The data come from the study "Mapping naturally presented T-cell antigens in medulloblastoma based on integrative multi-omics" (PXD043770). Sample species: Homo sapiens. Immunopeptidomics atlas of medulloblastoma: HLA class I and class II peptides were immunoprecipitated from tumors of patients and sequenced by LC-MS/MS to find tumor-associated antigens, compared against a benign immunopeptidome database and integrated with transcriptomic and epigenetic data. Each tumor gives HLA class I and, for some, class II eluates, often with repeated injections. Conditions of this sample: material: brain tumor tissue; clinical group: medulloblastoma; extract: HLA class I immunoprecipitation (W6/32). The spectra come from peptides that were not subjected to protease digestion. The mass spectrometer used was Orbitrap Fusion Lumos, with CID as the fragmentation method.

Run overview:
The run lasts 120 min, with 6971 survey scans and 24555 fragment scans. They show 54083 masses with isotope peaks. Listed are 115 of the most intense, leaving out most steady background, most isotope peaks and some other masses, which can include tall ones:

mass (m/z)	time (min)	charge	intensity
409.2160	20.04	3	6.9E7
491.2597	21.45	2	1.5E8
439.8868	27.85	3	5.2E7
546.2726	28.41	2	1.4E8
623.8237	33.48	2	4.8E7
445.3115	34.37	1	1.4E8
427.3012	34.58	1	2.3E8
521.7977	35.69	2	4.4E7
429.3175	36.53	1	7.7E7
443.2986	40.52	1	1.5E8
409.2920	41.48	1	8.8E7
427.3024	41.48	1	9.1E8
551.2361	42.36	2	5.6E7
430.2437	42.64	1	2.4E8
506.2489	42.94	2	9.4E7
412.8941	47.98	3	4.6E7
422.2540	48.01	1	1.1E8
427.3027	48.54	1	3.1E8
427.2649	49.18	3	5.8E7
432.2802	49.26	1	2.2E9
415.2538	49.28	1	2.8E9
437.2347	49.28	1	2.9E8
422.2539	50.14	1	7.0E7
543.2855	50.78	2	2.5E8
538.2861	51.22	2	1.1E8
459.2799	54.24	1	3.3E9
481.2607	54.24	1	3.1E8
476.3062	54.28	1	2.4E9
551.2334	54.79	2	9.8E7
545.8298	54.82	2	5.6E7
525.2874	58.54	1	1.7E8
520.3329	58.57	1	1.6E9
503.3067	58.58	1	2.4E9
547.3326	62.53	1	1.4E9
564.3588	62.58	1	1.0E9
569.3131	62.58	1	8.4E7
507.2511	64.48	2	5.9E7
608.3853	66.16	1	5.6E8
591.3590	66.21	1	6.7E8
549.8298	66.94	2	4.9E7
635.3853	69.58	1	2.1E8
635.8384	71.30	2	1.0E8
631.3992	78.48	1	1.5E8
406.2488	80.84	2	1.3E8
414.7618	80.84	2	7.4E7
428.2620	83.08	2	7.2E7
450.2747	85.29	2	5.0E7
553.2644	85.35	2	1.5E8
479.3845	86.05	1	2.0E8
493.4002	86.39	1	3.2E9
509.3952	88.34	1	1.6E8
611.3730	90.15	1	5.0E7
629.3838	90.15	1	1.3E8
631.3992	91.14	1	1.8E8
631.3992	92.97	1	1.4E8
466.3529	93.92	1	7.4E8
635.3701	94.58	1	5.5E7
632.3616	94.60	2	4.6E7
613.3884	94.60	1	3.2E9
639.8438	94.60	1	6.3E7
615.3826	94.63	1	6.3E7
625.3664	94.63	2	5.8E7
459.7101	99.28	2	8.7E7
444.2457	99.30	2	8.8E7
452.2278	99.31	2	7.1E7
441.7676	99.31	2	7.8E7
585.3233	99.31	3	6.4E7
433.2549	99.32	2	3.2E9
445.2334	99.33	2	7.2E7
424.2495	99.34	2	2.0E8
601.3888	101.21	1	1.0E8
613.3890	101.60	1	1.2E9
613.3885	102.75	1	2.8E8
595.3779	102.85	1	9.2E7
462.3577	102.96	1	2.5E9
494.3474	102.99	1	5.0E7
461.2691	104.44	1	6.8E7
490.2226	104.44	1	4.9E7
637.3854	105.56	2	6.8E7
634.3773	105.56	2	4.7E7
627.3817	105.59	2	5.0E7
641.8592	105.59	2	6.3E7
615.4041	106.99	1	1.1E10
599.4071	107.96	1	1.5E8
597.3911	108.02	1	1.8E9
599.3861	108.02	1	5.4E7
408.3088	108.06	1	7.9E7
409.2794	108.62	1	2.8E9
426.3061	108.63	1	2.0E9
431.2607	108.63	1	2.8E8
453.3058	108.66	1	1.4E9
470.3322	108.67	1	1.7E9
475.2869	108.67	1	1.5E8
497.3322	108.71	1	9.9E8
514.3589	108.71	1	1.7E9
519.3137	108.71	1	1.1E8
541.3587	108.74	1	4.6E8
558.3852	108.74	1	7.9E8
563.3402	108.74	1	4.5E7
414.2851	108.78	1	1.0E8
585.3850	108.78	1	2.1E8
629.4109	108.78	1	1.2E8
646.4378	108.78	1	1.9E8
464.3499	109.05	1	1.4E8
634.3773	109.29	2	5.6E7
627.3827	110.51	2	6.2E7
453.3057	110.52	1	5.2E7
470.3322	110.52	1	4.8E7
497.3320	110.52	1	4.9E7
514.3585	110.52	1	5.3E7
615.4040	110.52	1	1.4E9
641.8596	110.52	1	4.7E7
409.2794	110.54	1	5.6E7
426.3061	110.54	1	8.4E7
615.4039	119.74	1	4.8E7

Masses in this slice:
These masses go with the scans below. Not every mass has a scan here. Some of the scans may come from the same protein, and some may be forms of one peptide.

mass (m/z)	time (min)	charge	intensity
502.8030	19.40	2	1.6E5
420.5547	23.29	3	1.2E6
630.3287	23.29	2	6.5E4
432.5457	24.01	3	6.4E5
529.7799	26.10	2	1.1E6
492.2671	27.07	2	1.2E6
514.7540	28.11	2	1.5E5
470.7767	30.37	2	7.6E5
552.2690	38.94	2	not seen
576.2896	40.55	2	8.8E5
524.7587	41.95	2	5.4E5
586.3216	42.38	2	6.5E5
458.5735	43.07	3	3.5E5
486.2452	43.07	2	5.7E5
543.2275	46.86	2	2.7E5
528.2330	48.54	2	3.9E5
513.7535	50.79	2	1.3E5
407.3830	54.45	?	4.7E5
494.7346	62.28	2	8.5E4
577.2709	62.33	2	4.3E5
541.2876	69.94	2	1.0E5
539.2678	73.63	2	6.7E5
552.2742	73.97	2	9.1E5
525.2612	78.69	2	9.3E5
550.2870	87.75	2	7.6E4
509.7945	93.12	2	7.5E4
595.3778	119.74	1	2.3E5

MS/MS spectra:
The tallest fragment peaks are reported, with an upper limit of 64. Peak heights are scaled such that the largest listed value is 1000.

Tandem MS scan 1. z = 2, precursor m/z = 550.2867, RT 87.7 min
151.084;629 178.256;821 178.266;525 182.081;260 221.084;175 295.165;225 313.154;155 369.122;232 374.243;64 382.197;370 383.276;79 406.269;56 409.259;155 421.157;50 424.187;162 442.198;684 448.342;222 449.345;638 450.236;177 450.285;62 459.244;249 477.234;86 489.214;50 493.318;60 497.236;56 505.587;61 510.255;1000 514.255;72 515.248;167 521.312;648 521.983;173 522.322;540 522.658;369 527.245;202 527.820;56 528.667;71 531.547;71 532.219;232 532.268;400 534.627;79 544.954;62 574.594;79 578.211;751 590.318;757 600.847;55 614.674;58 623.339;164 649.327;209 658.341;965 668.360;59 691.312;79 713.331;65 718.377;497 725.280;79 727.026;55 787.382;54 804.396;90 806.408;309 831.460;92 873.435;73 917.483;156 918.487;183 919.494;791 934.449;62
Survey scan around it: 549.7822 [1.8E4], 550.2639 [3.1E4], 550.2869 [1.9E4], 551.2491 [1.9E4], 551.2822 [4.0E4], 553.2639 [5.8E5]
Peptide: SFELLQLSY [99%]
Protein: HAUS augmin-like complex subunit 3 (HAUS3, Q68CZ6)
Fragment annotation: y4 (510.26) | b5 (590.32) | b6 (718.38) | y3 (382.20) | y1 (182.08) | b8 (918.49) | y5 (623.34) | b7 (831.46) | b4 (477.23)

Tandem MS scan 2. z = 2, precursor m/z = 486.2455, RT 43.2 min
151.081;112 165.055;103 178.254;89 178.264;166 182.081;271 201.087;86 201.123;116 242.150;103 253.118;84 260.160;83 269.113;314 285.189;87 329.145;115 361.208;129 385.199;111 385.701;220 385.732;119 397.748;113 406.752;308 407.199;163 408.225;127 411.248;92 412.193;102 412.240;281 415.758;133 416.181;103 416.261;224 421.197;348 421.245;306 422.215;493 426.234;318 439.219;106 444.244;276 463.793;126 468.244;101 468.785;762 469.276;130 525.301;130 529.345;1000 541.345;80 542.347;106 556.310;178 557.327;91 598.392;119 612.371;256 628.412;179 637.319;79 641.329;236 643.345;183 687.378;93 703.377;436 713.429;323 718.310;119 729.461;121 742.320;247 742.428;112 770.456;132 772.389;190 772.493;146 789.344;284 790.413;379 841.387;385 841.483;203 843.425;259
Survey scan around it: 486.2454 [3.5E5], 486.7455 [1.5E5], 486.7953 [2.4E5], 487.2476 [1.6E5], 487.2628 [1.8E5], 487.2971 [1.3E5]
Peptide: GAAEKVFSY [99%]
Protein: Antigen peptide transporter 2 (TAP2, Q03519)
Fragment annotation: y7^2 (422.22) | b7 (703.38) | b8 (790.41) | y2 (269.11) | y1 (182.08) | y7 (843.43) | y6 (772.39) | y5 (643.35) | b6 (556.31) | b4 (329.15) | y3 (416.18)
Another precursor seems to contribute: GEM[Oxidation]PTSVAY/2 at m/z 485.71, with y2 (253.12) | y4 (439.22) | y6 (637.32) | b7 (718.31) | b8 (789.34)

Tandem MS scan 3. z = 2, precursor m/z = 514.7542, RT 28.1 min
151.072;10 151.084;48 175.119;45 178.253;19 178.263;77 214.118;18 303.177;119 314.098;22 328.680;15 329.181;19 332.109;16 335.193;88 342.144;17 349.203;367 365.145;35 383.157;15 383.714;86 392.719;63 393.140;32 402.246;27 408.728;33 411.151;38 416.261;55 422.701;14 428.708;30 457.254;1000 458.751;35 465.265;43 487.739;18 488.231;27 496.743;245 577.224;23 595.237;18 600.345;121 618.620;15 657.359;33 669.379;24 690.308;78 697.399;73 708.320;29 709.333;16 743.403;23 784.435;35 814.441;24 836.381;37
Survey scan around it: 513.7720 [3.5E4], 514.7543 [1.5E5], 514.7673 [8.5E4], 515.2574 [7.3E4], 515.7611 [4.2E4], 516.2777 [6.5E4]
Peptide: EDSPPSLQR [99%]
Protein: Vascular endothelial growth factor receptor 3 (FLT4, P35916)
Fragment annotation: y6^2 (349.20) | y5 (600.35) | y2 (303.18) | y7-H2O^2 (383.71) | y6 (697.40) | y7^2 (392.72) | y3 (416.26) | y1 (175.12) | b4-H2O (411.15) | b8-H2O (836.38) | y7 (784.44) | b7-H2O (708.32) | b3-H2O (314.10) | int. SLQ (329.18) | b6-H2O (595.24) | b3 (332.11)

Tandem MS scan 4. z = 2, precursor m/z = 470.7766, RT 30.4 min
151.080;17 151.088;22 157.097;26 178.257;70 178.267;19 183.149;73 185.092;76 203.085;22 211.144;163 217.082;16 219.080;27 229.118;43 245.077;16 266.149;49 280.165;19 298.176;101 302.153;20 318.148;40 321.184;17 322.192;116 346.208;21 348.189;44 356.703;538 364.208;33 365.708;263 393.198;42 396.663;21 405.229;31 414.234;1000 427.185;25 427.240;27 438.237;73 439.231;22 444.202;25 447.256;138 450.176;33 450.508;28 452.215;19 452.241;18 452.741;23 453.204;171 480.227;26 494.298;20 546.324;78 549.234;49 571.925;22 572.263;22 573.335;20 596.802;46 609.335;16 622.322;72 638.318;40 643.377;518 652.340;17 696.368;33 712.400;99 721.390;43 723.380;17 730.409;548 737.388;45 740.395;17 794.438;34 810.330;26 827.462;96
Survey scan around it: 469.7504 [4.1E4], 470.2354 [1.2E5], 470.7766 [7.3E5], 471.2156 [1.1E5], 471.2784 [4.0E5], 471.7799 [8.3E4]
Peptide: LPSPVTAQK [99%]
Protein: Elongation factor 2 (EEF2, P13639)
Fragment annotation: y8^2 (414.23) | y7 (730.41) | y7-H2O^2 (356.70) | y6 (643.38) | y7^2 (365.71) | b2 (211.14) | y4 (447.26) | y6^2 (322.19) | b3 (298.18) | y7-H2O (712.40) | y8 (827.46) | y5 (546.32) | int. PS (185.09) | a2 (183.15) | b8 (794.44) | y8-H2O^2 (405.23) | int. PS-CO (157.10) | y3 (346.21) | b5 (494.30) | b3-H2O (280.17)

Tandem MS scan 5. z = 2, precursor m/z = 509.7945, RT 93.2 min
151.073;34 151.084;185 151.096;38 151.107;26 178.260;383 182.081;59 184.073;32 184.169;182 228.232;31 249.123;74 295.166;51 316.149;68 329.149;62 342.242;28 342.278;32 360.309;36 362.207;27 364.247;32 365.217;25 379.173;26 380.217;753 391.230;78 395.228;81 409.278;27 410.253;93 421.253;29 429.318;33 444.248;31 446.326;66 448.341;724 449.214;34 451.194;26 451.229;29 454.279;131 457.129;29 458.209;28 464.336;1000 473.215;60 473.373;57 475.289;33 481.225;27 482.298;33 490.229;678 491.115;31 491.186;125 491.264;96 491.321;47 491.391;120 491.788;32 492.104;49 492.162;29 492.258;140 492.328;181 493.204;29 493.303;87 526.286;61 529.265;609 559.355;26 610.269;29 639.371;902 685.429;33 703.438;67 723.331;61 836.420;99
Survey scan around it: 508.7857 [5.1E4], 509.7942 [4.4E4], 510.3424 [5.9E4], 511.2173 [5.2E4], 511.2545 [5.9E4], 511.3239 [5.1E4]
Peptide: SEVPIIFTL [90%]
Protein: Solute carrier family 52, riboflavin transporter, member 3 (SLC52A3, Q9NQ40)
Fragment annotation: b6 (639.37) | y3 (380.22) | y4 (493.30) | b3 (316.15) | y6 (703.44) | b5 (526.29) | y4-H2O (475.29) | y6-H2O (685.43) | y3-H2O (362.21)

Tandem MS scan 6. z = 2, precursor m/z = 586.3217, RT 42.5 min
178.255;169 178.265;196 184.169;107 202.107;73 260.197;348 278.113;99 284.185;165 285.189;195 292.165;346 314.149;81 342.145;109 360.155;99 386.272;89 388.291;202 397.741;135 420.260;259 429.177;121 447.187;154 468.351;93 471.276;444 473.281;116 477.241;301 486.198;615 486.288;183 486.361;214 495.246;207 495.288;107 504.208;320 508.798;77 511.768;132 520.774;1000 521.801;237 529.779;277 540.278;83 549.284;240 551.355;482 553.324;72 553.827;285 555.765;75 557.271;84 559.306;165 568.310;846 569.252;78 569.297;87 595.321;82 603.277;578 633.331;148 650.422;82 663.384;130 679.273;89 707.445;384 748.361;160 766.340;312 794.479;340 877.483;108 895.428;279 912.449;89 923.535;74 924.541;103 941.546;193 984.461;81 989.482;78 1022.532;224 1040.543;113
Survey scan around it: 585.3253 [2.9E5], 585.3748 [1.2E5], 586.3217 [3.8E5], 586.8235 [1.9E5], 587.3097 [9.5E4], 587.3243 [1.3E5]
Peptide: ETFSGVYKKL [99%]
Protein: Small ribosomal subunit protein eS7 (RPS7, P62081)
Fragment annotation: b9^2 (520.77) | b6-H2O (603.28) | y4 (551.36) | y8^2 (471.28) | y6 (707.45) | y2 (260.20) | int. YK (292.17) | y7 (794.48) | b5-H2O (504.21) | b7-H2O (766.34) | int. YKK (420.26) | y9^2 (521.80) | b9-H2O (1022.53) | y3 (388.29) | y8 (941.55) | b4-H2O (447.19) | y7^2 (397.74) | b9-H2O^2 (511.77) | b9 (1040.54) | b3-H2O (360.16) | b8 (912.45) | y5 (650.42) | y8-H2O (923.54)
Another precursor seems to contribute: YNFDGVSTNR/2 at m/z 586.77, with b2 (278.11) | y4 (477.24) | y6 (633.33) | y7 (748.36) | y8 (895.43)

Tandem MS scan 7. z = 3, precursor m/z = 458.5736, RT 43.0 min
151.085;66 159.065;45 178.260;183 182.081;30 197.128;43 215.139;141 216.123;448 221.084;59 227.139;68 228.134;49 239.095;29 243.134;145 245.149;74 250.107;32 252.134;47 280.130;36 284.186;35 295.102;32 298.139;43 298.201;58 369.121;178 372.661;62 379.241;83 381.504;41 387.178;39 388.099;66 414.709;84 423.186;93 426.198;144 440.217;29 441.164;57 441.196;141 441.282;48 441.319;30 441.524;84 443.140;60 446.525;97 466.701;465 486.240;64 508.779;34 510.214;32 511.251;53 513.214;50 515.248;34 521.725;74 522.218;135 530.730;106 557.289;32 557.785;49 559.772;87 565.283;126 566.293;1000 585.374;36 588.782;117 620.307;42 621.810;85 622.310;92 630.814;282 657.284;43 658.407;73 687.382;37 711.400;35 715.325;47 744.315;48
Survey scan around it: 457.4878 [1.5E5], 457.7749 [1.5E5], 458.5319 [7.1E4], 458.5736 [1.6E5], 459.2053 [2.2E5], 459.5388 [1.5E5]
Peptide: LEDQLSHLKQY [90%]
Protein: Alpha-actinin-4 (ACTN4, O43707)
Fragment annotation: y9^2 (566.29) | y10^2 (630.81) | b2 (243.13) | a2 (215.14) | y10-H2O^2 M+1 (622.31) | y10-H2O^2 (621.81) | y9-NH3^2 (557.79) | y8^2 (508.78) | y9-H2O^2 (557.29) | y1 (182.08)

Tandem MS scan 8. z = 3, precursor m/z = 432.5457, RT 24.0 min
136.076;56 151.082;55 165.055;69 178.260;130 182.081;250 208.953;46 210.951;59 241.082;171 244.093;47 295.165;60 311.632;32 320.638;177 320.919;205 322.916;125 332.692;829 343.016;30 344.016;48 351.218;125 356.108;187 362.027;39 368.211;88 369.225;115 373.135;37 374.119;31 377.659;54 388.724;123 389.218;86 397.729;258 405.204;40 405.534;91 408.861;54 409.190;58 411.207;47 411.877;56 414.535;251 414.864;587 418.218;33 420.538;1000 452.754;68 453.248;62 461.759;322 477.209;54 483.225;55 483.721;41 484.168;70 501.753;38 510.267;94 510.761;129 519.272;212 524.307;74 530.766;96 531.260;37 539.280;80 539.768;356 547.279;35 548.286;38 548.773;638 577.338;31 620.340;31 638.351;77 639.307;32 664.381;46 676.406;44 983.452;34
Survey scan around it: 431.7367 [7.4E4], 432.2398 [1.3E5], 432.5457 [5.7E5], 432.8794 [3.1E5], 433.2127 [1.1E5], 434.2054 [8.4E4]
Peptide: EEDQRNTKLY [99%]
Protein: Protein maestro (MRO, Q9BYG7)
Fragment annotation: b9-H2O^2 (548.77) | y7^2 (461.76) | y6^2 (397.73) | y1 (182.08) | y8^2 (519.27) | b3-H2O (356.11) | b5-H2O^2 (320.64) | b2-H2O (241.08) | y8-NH3^2 (510.76) | y6-H2O^2 (388.72) | y8-H2O^2 (510.27) | y6-NH3^2 (389.22) | y5 (638.35) | y4 (524.31) | b4-H2O (484.17) | y7-H2O^2 (452.75) | y7-NH3^2 (453.25) | y2 (295.17) | Imm-Y (136.08) | b6-H2O^2 (377.66) | int. EDQ (373.14) | b8-H2O (983.45) | b3 (374.12) | y5-H2O (620.34)

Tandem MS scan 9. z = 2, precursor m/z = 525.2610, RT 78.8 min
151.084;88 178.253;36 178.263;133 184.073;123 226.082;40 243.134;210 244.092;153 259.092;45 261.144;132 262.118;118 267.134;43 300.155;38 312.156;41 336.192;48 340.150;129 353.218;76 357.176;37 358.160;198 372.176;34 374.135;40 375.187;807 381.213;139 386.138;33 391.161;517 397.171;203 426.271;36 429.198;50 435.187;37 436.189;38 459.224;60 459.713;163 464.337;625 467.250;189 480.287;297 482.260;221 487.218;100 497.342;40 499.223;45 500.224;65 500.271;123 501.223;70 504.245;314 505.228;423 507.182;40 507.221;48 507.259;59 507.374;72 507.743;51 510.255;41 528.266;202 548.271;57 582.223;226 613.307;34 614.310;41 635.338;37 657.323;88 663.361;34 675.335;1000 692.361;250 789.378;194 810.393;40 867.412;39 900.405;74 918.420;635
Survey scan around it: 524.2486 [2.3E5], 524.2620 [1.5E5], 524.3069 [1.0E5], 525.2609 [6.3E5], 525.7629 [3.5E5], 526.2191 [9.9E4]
Peptide: EEVGLFNEL [99%]
Protein: Cyclic AMP-dependent transcription factor ATF-2 (ATF2, P15336) (or a close relative)
Fragment annotation: b6 (675.34) | y3 (375.19) | b8 (918.42) | int. FNE (391.16) | y4-NH3 (505.23) | y4-H2O (504.25) | y6 (692.36) | y2-H2O (243.13) | b4-H2O (397.17) | b5 (528.27) | b3 (358.16) | b7 (789.38) | int. NE (244.09) | y2 (261.14) | b3-H2O (340.15) | a5 (500.27) | int. FN (262.12) | b6-H2O (657.32) | b8-H2O (900.41) | b2 (259.09) | b5-H2O (510.26) | int. NE-H2O (226.08) | y5 (635.34) | y3-H2O (357.18)
Another precursor seems to contribute: SFAEIIM[Oxidation]GY/2 at m/z 523.75, with y3 (386.14) | b4 (435.19) | y4 (499.22) | b5 (548.27)

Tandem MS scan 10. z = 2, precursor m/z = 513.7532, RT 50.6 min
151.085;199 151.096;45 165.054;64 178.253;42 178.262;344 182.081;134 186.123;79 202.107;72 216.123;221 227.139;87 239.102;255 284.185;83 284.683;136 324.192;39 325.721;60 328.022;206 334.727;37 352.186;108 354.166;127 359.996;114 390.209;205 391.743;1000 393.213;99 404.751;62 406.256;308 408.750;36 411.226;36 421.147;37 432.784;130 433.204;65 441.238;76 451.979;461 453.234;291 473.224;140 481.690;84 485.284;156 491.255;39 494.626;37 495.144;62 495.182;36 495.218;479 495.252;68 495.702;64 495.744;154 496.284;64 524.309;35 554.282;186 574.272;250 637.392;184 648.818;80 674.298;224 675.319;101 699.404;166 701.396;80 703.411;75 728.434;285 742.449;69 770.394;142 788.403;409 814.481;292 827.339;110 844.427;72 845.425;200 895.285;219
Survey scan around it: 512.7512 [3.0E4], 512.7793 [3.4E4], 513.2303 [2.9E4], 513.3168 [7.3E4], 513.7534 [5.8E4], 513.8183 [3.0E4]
Peptide: IETETTIGY [99%]
Protein: G protein-activated inward rectifier potassium channel 4 (KCNJ5, P48544) (or a close relative)
Fragment annotation: b7 (788.40) | y4 (453.23) | y2 (239.10) | b5 (574.27) | b8 (845.43) | y5 (554.28) | b7-H2O (770.39) | b4 (473.22) | y1 (182.08) | y3 (352.19) | b6 (675.32)

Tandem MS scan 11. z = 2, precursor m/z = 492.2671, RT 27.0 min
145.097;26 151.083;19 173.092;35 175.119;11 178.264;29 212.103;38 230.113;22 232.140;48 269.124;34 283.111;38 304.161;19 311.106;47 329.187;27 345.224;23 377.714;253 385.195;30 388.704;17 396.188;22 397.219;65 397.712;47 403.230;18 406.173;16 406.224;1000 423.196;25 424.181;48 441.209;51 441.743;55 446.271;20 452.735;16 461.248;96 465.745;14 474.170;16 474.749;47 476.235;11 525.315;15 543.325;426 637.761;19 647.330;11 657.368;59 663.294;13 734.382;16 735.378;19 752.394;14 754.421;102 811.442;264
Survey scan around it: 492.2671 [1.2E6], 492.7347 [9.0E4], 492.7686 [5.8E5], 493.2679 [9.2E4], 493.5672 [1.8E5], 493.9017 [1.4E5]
Peptide: TAGPNPTLGR [99%]
Protein: Homeobox protein TGIF1 (TGIF1, Q15583)
Fragment annotation: y8^2 (406.22) | y5 (543.33) | y8 (811.44) | y7^2 (377.71) | y7 (754.42) | y8-H2O^2 (397.22) | y6 (657.37) | y9^2 (441.74) | b5 (441.21) | y2 (232.14) | b5-NH3 (424.18) | y8-NH3^2 (397.71) | b3-H2O (212.10) | b2 (173.09) | int. GPN (269.12) | y6^2 (329.19) | a2 (145.10) | b5-H2O (423.20) | y3 (345.22) | b3 (230.11) | y4 (446.27) | b8-H2O (734.38) | y5-H2O (525.32) | b8 (752.39) | y1 (175.12)

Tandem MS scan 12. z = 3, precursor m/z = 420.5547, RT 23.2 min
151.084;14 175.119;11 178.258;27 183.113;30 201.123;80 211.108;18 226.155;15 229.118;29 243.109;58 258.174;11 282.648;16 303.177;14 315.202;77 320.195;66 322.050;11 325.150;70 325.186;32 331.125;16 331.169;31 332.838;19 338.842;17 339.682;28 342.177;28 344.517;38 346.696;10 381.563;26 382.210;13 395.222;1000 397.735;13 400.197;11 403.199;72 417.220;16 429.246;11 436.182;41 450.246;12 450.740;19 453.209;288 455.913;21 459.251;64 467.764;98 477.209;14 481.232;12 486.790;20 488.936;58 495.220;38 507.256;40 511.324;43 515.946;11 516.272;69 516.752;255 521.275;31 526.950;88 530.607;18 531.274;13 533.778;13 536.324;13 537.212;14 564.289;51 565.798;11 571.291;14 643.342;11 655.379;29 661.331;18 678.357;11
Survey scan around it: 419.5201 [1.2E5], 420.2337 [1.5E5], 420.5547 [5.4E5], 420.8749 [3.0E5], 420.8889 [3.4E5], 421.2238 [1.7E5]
Peptide: EVNQPKFNQR [99%]
Protein: Regulator of nonsense transcripts 2 (UPF2, Q9HAU5)
Fragment annotation: y6^2 (395.22) | b4-H2O (453.21) | a2 (201.12) | b3-H2O (325.15) | y8^2 (516.27) | y7^2 (459.25) | int. NQ (243.11) | y4 (564.29) | y8^3 (344.52) | b2 (229.12) | int. VNQ (342.18) | b6-H2O^2 (339.68) | y7-NH3^2 (450.74) | b2-H2O (211.11) | y3 (417.22) | y4^2 (282.65) | int. PK (226.16) | y2 (303.18) | b6-H2O (678.36) | y1 (175.12) | y3-NH3 (400.20) | y5^2 (346.70)

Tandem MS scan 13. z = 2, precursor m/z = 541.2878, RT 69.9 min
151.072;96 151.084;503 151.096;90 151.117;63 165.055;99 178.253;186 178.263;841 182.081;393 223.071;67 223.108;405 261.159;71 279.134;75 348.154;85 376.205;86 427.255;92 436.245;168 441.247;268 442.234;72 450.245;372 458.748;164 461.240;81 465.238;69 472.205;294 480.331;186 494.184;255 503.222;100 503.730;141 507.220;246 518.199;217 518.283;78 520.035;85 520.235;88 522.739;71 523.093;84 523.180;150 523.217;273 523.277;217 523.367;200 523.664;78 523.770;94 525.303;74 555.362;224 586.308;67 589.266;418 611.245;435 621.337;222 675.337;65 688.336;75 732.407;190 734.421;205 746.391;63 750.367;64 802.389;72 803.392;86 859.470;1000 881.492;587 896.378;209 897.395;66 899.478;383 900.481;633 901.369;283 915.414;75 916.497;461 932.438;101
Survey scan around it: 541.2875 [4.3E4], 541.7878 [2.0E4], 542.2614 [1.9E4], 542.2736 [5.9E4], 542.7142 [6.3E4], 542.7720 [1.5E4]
Peptide: AEFIRELGF [99%]
Protein: Copper-transporting ATPase 1 (ATP7A, Q04656)
Fragment annotation: b7 (859.47) | y7 (881.49) | b8 (916.50) | y2 (223.11) | b8-NH3 (899.48) | y7^2 (441.25) | y5 (621.34) | y6 (734.42) | b8^2 (458.75) | b3 (348.15) | b4 (461.24) | y4 (465.24) | b6 (746.39)

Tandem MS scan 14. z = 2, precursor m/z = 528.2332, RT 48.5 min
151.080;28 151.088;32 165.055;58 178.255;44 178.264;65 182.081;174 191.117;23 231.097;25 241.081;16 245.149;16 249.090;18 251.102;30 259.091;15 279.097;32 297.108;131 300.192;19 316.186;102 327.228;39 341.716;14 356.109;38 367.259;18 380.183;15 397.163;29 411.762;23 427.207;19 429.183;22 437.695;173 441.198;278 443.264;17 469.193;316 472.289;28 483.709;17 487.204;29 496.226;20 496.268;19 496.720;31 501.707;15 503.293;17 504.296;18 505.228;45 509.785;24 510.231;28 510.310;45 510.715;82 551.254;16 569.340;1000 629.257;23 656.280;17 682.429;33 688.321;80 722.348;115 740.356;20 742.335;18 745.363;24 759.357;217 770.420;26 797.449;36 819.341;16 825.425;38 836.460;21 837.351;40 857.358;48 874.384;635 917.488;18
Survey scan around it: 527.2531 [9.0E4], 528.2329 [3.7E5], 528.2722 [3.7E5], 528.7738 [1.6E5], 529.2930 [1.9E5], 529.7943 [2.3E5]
Peptide: AFAHFNADY [99%]
Protein: Gamma-aminobutyric acid receptor subunit delta (GABRD, O14764)
Fragment annotation: b8 (874.38) | b7 (759.36) | y1 (182.08) | b8^2 (437.70) | y2 (297.11) | b6 (688.32) | b8-NH3 (857.36) | y7 (837.35) | y2-H2O (279.10) | a2 (191.12) | y5 (629.26) | b8-NH3^2 (429.18) | b4 (427.21) | b7-NH3 (742.34) | y8-H2O^2 (483.71) | y7-H2O (819.34) | b7^2 (380.18)
Another precursor seems to contribute: EEDLPRPSI/2 at m/z 528.27, with b2 (259.09) | y3 (316.19) | y4 (472.29) | b4 (487.20) | y5 (569.34) | y6 (682.43) | b6 (740.36) | y7 (797.45)

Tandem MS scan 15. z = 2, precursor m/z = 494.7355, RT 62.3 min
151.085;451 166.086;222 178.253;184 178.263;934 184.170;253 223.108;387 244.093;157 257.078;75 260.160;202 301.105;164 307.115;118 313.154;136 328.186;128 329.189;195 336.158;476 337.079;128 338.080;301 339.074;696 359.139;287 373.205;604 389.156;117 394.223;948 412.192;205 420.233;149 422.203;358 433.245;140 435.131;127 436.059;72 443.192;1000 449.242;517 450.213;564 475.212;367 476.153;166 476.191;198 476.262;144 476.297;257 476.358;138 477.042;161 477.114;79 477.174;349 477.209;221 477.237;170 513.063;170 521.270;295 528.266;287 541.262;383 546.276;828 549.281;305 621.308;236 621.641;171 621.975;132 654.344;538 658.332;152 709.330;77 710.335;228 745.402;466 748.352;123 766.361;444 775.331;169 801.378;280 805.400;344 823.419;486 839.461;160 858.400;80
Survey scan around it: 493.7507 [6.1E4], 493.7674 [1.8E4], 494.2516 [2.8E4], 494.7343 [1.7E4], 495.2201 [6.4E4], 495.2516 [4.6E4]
Peptide: TETTIGYGF [90%]
Protein: G protein-activated inward rectifier potassium channel 4 (KCNJ5, P48544)
Fragment annotation: y4 (443.19) | b5 (546.28) | b7 (766.36) | y2 (223.11) | b5-H2O (528.27) | y1 (166.09) | b7-H2O (748.35)

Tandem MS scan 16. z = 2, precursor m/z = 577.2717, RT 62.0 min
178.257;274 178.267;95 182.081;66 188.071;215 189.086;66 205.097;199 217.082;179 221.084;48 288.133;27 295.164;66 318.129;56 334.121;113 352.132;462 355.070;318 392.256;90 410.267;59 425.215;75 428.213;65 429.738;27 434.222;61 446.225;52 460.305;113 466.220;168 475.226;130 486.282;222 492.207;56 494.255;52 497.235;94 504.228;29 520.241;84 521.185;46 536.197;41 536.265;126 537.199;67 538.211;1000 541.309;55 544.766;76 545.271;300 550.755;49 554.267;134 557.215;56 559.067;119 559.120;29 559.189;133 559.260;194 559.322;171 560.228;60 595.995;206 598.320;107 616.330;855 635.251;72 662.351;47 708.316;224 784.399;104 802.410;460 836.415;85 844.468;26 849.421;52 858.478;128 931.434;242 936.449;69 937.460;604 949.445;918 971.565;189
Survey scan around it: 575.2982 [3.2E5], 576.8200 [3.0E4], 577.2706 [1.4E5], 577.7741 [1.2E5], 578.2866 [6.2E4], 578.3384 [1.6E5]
Peptide: SETKGIWM[Oxidation]W [99%]
Protein: Guanylate-binding protein 4 (GBP4, Q96PP9) (or a close relative)
Fragment annotation: y3 (538.21) | b8 (949.45) | b6 (616.33) | y7 (937.46) | y2 (352.13) | b7 (802.41) | parent-CH4SO^2 (545.27) | b8-H2O (931.43) | y5 (708.32) | y1 (205.10) | b2 (217.08) | b8-H2O^2 (466.22) | b8^2 (475.23) | y2-H2O (334.12) | b6-H2O (598.32) | b7-H2O (784.40) | y6 (836.42) | a2 (189.09) | b4-H2O (428.21) | b3 (318.13) | b4 (446.23) | int. GIWM[Oxidation] (504.23) | y2-CH4SO (288.13)

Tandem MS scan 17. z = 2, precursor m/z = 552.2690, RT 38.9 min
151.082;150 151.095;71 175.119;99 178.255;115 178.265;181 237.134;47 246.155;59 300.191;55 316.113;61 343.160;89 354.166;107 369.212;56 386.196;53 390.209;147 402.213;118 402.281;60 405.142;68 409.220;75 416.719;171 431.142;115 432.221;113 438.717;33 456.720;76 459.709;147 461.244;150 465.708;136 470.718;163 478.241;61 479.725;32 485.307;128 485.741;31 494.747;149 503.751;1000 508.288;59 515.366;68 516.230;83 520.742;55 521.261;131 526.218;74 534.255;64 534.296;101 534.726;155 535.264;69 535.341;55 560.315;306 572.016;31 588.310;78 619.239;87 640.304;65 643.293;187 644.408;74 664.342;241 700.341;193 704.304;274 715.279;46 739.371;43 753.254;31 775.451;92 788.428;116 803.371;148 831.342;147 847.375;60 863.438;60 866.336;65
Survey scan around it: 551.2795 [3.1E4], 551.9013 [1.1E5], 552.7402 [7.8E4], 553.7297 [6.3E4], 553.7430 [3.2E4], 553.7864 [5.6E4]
Peptide: DAEDIVNTAR [99%]
Protein: Alpha-actinin-4 (ACTN4, O43707)
Fragment annotation: y5 (560.32) | b6 (643.29) | y4 (461.24) | y7 (788.43) | b4 (431.14) | y1 (175.12) | b5-H2O (526.22) | b3 (316.11) | y2 (246.16)

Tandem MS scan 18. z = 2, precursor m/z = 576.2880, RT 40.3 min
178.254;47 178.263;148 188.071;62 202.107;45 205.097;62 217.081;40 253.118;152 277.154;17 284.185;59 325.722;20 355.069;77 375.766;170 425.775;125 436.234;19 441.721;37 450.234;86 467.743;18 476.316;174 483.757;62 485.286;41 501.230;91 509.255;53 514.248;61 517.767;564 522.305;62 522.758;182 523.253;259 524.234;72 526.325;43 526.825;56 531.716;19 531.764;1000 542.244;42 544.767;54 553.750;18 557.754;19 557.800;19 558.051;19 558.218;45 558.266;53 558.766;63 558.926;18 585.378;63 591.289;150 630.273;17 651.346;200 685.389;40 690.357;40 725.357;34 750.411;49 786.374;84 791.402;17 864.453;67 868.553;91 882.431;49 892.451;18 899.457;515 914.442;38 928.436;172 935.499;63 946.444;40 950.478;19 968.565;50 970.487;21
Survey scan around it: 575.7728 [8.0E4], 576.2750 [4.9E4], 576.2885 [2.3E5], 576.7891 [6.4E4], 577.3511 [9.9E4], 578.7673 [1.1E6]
Peptide: SEANVERLYA [99%]
Protein: Kelch repeat and BTB domain-containing protein 6 (KBTBD6, Q86V97)
Fragment annotation: b9^2 (531.76) | b8 (899.46) | b9-NH3^2 (523.25) | y5 (651.35) | b9-H2O^2 (522.76) | y2 (253.12) | b5 (501.23) | b8^2 (450.23) | b7 (786.37) | y7 (864.45) | y8 (935.50) | y4 (522.31) | y6 (750.41) | b8-NH3 (882.43) | b2 (217.08) | b8-NH3^2 (441.72) | b6 (630.27) | int. LY (277.15)
Another precursor seems to contribute: EETTVRTEW/2 at m/z 575.77, with y1 (205.10) | y4 (591.29) | y5 (690.36) | y6 (791.40) | y7 (892.45) | b8 (946.44)

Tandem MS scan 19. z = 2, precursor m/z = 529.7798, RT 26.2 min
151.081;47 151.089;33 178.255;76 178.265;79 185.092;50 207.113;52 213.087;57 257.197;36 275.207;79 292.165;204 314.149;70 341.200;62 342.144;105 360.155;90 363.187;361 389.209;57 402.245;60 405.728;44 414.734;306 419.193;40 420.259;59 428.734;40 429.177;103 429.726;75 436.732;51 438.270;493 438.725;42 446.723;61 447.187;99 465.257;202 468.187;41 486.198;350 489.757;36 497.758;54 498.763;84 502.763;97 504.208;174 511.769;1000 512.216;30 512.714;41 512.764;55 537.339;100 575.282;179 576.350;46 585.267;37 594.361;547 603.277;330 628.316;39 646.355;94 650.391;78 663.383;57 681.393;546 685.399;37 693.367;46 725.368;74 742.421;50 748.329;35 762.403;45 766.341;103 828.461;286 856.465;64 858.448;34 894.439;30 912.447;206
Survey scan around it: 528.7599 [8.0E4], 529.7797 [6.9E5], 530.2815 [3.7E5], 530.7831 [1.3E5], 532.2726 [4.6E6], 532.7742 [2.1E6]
Relative to scan 6, the neutral mass is about 113.08 Da lighter. Recurring here: that scan's b8. Shifted by that mass: scan 6's y3 to 275.21 (y2 here), y4 to 438.27 (y3 here), y5 to 537.34 (y4 here), y6 to 594.36 (y5 here), y7 to 681.39 (y6 here).
Peptide: ETFSGVYKK [99%]
Protein: Small ribosomal subunit protein eS7 (RPS7, P62081)
Fragment annotation: y5 (594.36) | y6 (681.39) | y3 (438.27) | b6-H2O (603.28) | y7^2 (414.73) | y7 (828.46) | b8 (912.45) | int. YK (292.17) | y8^2 (465.26) | b5-H2O (504.21) | b7-H2O (766.34) | y4 (537.34) | b4-H2O (447.19) | b3-H2O (360.16) | y2 (275.21) | y6^2 (341.20) | y3-H2O (420.26) | b2-H2O (213.09) | y6-H2O (663.38) | y7-H2O^2 (405.73) | y2-H2O (257.20) | b8-H2O (894.44)

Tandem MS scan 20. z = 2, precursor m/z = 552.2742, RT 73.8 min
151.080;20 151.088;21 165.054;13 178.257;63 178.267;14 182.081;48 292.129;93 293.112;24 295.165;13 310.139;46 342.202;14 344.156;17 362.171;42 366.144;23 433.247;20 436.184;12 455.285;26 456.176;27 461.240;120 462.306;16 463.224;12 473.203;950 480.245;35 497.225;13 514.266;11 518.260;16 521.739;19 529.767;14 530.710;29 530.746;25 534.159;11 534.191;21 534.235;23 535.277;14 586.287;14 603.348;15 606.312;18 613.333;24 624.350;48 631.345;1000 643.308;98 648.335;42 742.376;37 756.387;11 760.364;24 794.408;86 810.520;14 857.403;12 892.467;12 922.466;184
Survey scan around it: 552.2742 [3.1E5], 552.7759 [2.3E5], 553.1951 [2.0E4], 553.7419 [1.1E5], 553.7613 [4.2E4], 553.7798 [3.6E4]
Peptide: FVDVGLYQY [99%]
Protein: Fibrocystin-L (PKHD1L1, Q86WI1)
Fragment annotation: b6 (631.35) | y3 (473.20) | b8 (922.47) | b4 (461.24) | y5 (643.31) | y2-H2O (292.13) | b7 (794.41) | y1 (182.08) | y2 (310.14) | b3 (362.17) | y6 (742.38) | y3-NH3 (456.18) | b6-H2O (613.33) | y2-NH3 (293.11) | a4 (433.25) | b3-H2O (344.16) | b5 (518.26) | a6 (603.35) | y4 (586.29) | y7 (857.40)

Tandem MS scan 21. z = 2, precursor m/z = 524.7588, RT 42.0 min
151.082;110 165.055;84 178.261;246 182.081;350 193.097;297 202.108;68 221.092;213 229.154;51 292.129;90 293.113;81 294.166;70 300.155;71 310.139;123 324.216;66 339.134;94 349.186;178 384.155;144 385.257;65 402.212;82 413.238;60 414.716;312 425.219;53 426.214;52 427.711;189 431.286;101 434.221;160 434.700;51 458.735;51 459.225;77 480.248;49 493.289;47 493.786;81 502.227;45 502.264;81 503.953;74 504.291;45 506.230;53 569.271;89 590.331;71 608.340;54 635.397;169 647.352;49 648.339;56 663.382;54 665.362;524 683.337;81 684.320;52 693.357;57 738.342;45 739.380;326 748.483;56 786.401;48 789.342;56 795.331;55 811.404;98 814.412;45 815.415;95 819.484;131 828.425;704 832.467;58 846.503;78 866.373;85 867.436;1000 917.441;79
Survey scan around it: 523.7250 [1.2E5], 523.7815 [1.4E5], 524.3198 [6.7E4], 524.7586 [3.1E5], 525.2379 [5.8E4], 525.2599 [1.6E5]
Peptide: GYYGKGLQY [99%]
Protein: Sushi, von Willebrand factor type A, EGF and pentraxin domain-containing protein 1 (SVEP1, Q4LDE5)
Fragment annotation: b8 (867.44) | y7 (828.43) | y6 (665.36) | y1 (182.08) | b7 (739.38) | y7^2 (414.72) | a2 (193.10) | b2 (221.09) | int. YGK (349.19) | b8^2 (434.22) | b3 (384.16) | y2 (310.14) | y7-NH3 (811.40) | y2-H2O (292.13) | b5 (569.27) | y2-NH3 (293.11) | y6-NH3 (648.34) | y5 (608.34) | b8-H2O^2 (425.22) | y4 (480.25)

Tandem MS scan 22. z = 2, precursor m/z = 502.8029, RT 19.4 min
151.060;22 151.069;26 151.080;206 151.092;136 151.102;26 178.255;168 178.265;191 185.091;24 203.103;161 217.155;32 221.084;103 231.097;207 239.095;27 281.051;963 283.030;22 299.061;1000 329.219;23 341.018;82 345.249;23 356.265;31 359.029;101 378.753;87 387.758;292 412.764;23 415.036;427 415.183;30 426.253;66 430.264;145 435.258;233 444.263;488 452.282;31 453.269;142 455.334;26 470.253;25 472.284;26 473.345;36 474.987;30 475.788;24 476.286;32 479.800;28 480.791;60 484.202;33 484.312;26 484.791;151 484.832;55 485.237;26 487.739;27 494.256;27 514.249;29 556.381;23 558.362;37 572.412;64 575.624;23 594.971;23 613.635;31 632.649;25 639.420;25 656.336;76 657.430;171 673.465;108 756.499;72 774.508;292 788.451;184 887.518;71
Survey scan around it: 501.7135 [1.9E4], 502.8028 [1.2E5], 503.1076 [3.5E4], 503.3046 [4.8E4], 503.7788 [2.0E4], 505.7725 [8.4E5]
Peptide: TETTVKKVV [99%]
Protein: Catenin delta-1 (CTNND1, O60716)
Fragment annotation: b8^2 (444.26) | y7 (774.51) | y7^2 (387.76) | b8-H2O^2 (435.26) | b2 (231.10) | b7 (788.45) | a2 (203.10) | int. TTVK (430.26) | y6 (673.47) | y7-H2O^2 (378.75) | y7-H2O (756.50) | b8 (887.52) | y5 (572.41) | y4 (473.35) | y2 (217.16) | int. VKK (356.27) | y8^2 (452.28) | b4-H2O (415.18) | b5-H2O (514.25) | y4-H2O (455.33) | y3 (345.25) | int. TVK (329.22)

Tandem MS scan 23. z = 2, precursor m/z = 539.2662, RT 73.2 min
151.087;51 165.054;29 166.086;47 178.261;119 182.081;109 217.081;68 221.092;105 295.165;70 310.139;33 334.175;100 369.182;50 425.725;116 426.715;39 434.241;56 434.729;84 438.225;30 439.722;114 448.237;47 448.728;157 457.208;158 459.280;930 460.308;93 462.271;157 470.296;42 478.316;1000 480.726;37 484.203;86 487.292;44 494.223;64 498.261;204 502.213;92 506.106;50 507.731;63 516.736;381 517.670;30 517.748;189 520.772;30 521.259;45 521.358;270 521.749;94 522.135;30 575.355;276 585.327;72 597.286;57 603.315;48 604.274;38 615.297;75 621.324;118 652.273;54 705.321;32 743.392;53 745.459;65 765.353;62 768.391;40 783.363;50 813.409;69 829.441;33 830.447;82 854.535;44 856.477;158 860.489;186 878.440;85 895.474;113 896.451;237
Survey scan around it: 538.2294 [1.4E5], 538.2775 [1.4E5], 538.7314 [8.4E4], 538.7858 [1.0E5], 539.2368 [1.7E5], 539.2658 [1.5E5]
Peptide: VFSLSSFQY [75%]; alternatively anything else [25%]
Protein: Polyamine-transporting ATPase 13A2 (ATP13A2, Q9NQ11), if the peptide is right
Fragment annotation: b8 (896.45) | y3 (457.21) | b6 (621.32) | y1 (182.08) | b3 (334.18) | b8-H2O (878.44) | b6-H2O (603.32) | b7 (768.39) | y2 (310.14)

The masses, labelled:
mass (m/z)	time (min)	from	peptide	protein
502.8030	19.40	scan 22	TETTVKKVV	CTNND1
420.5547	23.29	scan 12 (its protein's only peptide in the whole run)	EVNQPKFNQR	UPF2 (rests on one peptide)
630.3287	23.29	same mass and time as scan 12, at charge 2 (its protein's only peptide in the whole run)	EVNQPKFNQR	UPF2 (rests on one peptide)
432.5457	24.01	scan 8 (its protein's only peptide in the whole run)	EEDQRNTKLY	MRO (rests on one peptide)
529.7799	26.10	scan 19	ETFSGVYKK	RPS7
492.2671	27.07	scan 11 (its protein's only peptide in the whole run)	TAGPNPTLGR	TGIF1 (rests on one peptide)
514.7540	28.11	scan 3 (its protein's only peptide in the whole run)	EDSPPSLQR	FLT4 (rests on one peptide)
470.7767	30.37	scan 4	LPSPVTAQK	EEF2
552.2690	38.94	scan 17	DAEDIVNTAR	ACTN4
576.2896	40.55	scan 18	SEANVERLYA	KBTBD6
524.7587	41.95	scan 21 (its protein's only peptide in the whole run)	GYYGKGLQY	SVEP1 (rests on one peptide)
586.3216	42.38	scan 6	ETFSGVYKKL	RPS7
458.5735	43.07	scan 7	LEDQLSHLKQY	ACTN4
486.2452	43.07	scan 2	GAAEKVFSY	TAP2
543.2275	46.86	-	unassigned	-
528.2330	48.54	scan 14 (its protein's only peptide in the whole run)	AFAHFNADY	GABRD (rests on one peptide)
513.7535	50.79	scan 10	IETETTIGY	KCNJ5 (or a close relative)
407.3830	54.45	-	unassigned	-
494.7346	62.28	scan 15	TETTIGYGF	KCNJ5
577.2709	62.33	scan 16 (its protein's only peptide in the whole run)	SETKGIWM[Oxidation]W	GBP4 (or a close relative) (rests on one peptide)
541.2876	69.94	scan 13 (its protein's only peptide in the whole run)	AEFIRELGF	ATP7A (rests on one peptide)
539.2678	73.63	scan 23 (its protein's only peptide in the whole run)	VFSLSSFQY (uncertain)	ATP13A2, if the peptide is right (rests on one peptide)
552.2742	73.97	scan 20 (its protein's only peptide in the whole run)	FVDVGLYQY	PKHD1L1 (rests on one peptide)
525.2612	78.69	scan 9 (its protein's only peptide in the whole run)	EEVGLFNEL	ATF2 (or a close relative) (rests on one peptide)
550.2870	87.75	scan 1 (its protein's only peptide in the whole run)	SFELLQLSY	HAUS3 (rests on one peptide)
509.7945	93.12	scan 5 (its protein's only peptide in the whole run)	SEVPIIFTL	SLC52A3 (rests on one peptide)
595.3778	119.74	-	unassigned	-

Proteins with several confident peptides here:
- Scans 6 and 19: 2 peptides of Small ribosomal subunit protein eS7 (RPS7, P62081). These scans cover residues 171-180 of its 194 residues.
- Scans 7 and 17: 2 peptides of Alpha-actinin-4 (ACTN4, O43707). These scans cover residues 242-251 and 683-693 of its 911 residues.
- Scans 10 and 15: 2 peptides of G protein-activated inward rectifier potassium channel 4 (KCNJ5, P48544). These scans cover residues 144-154 of its 419 residues. 1 of the peptides could also come from a close relative.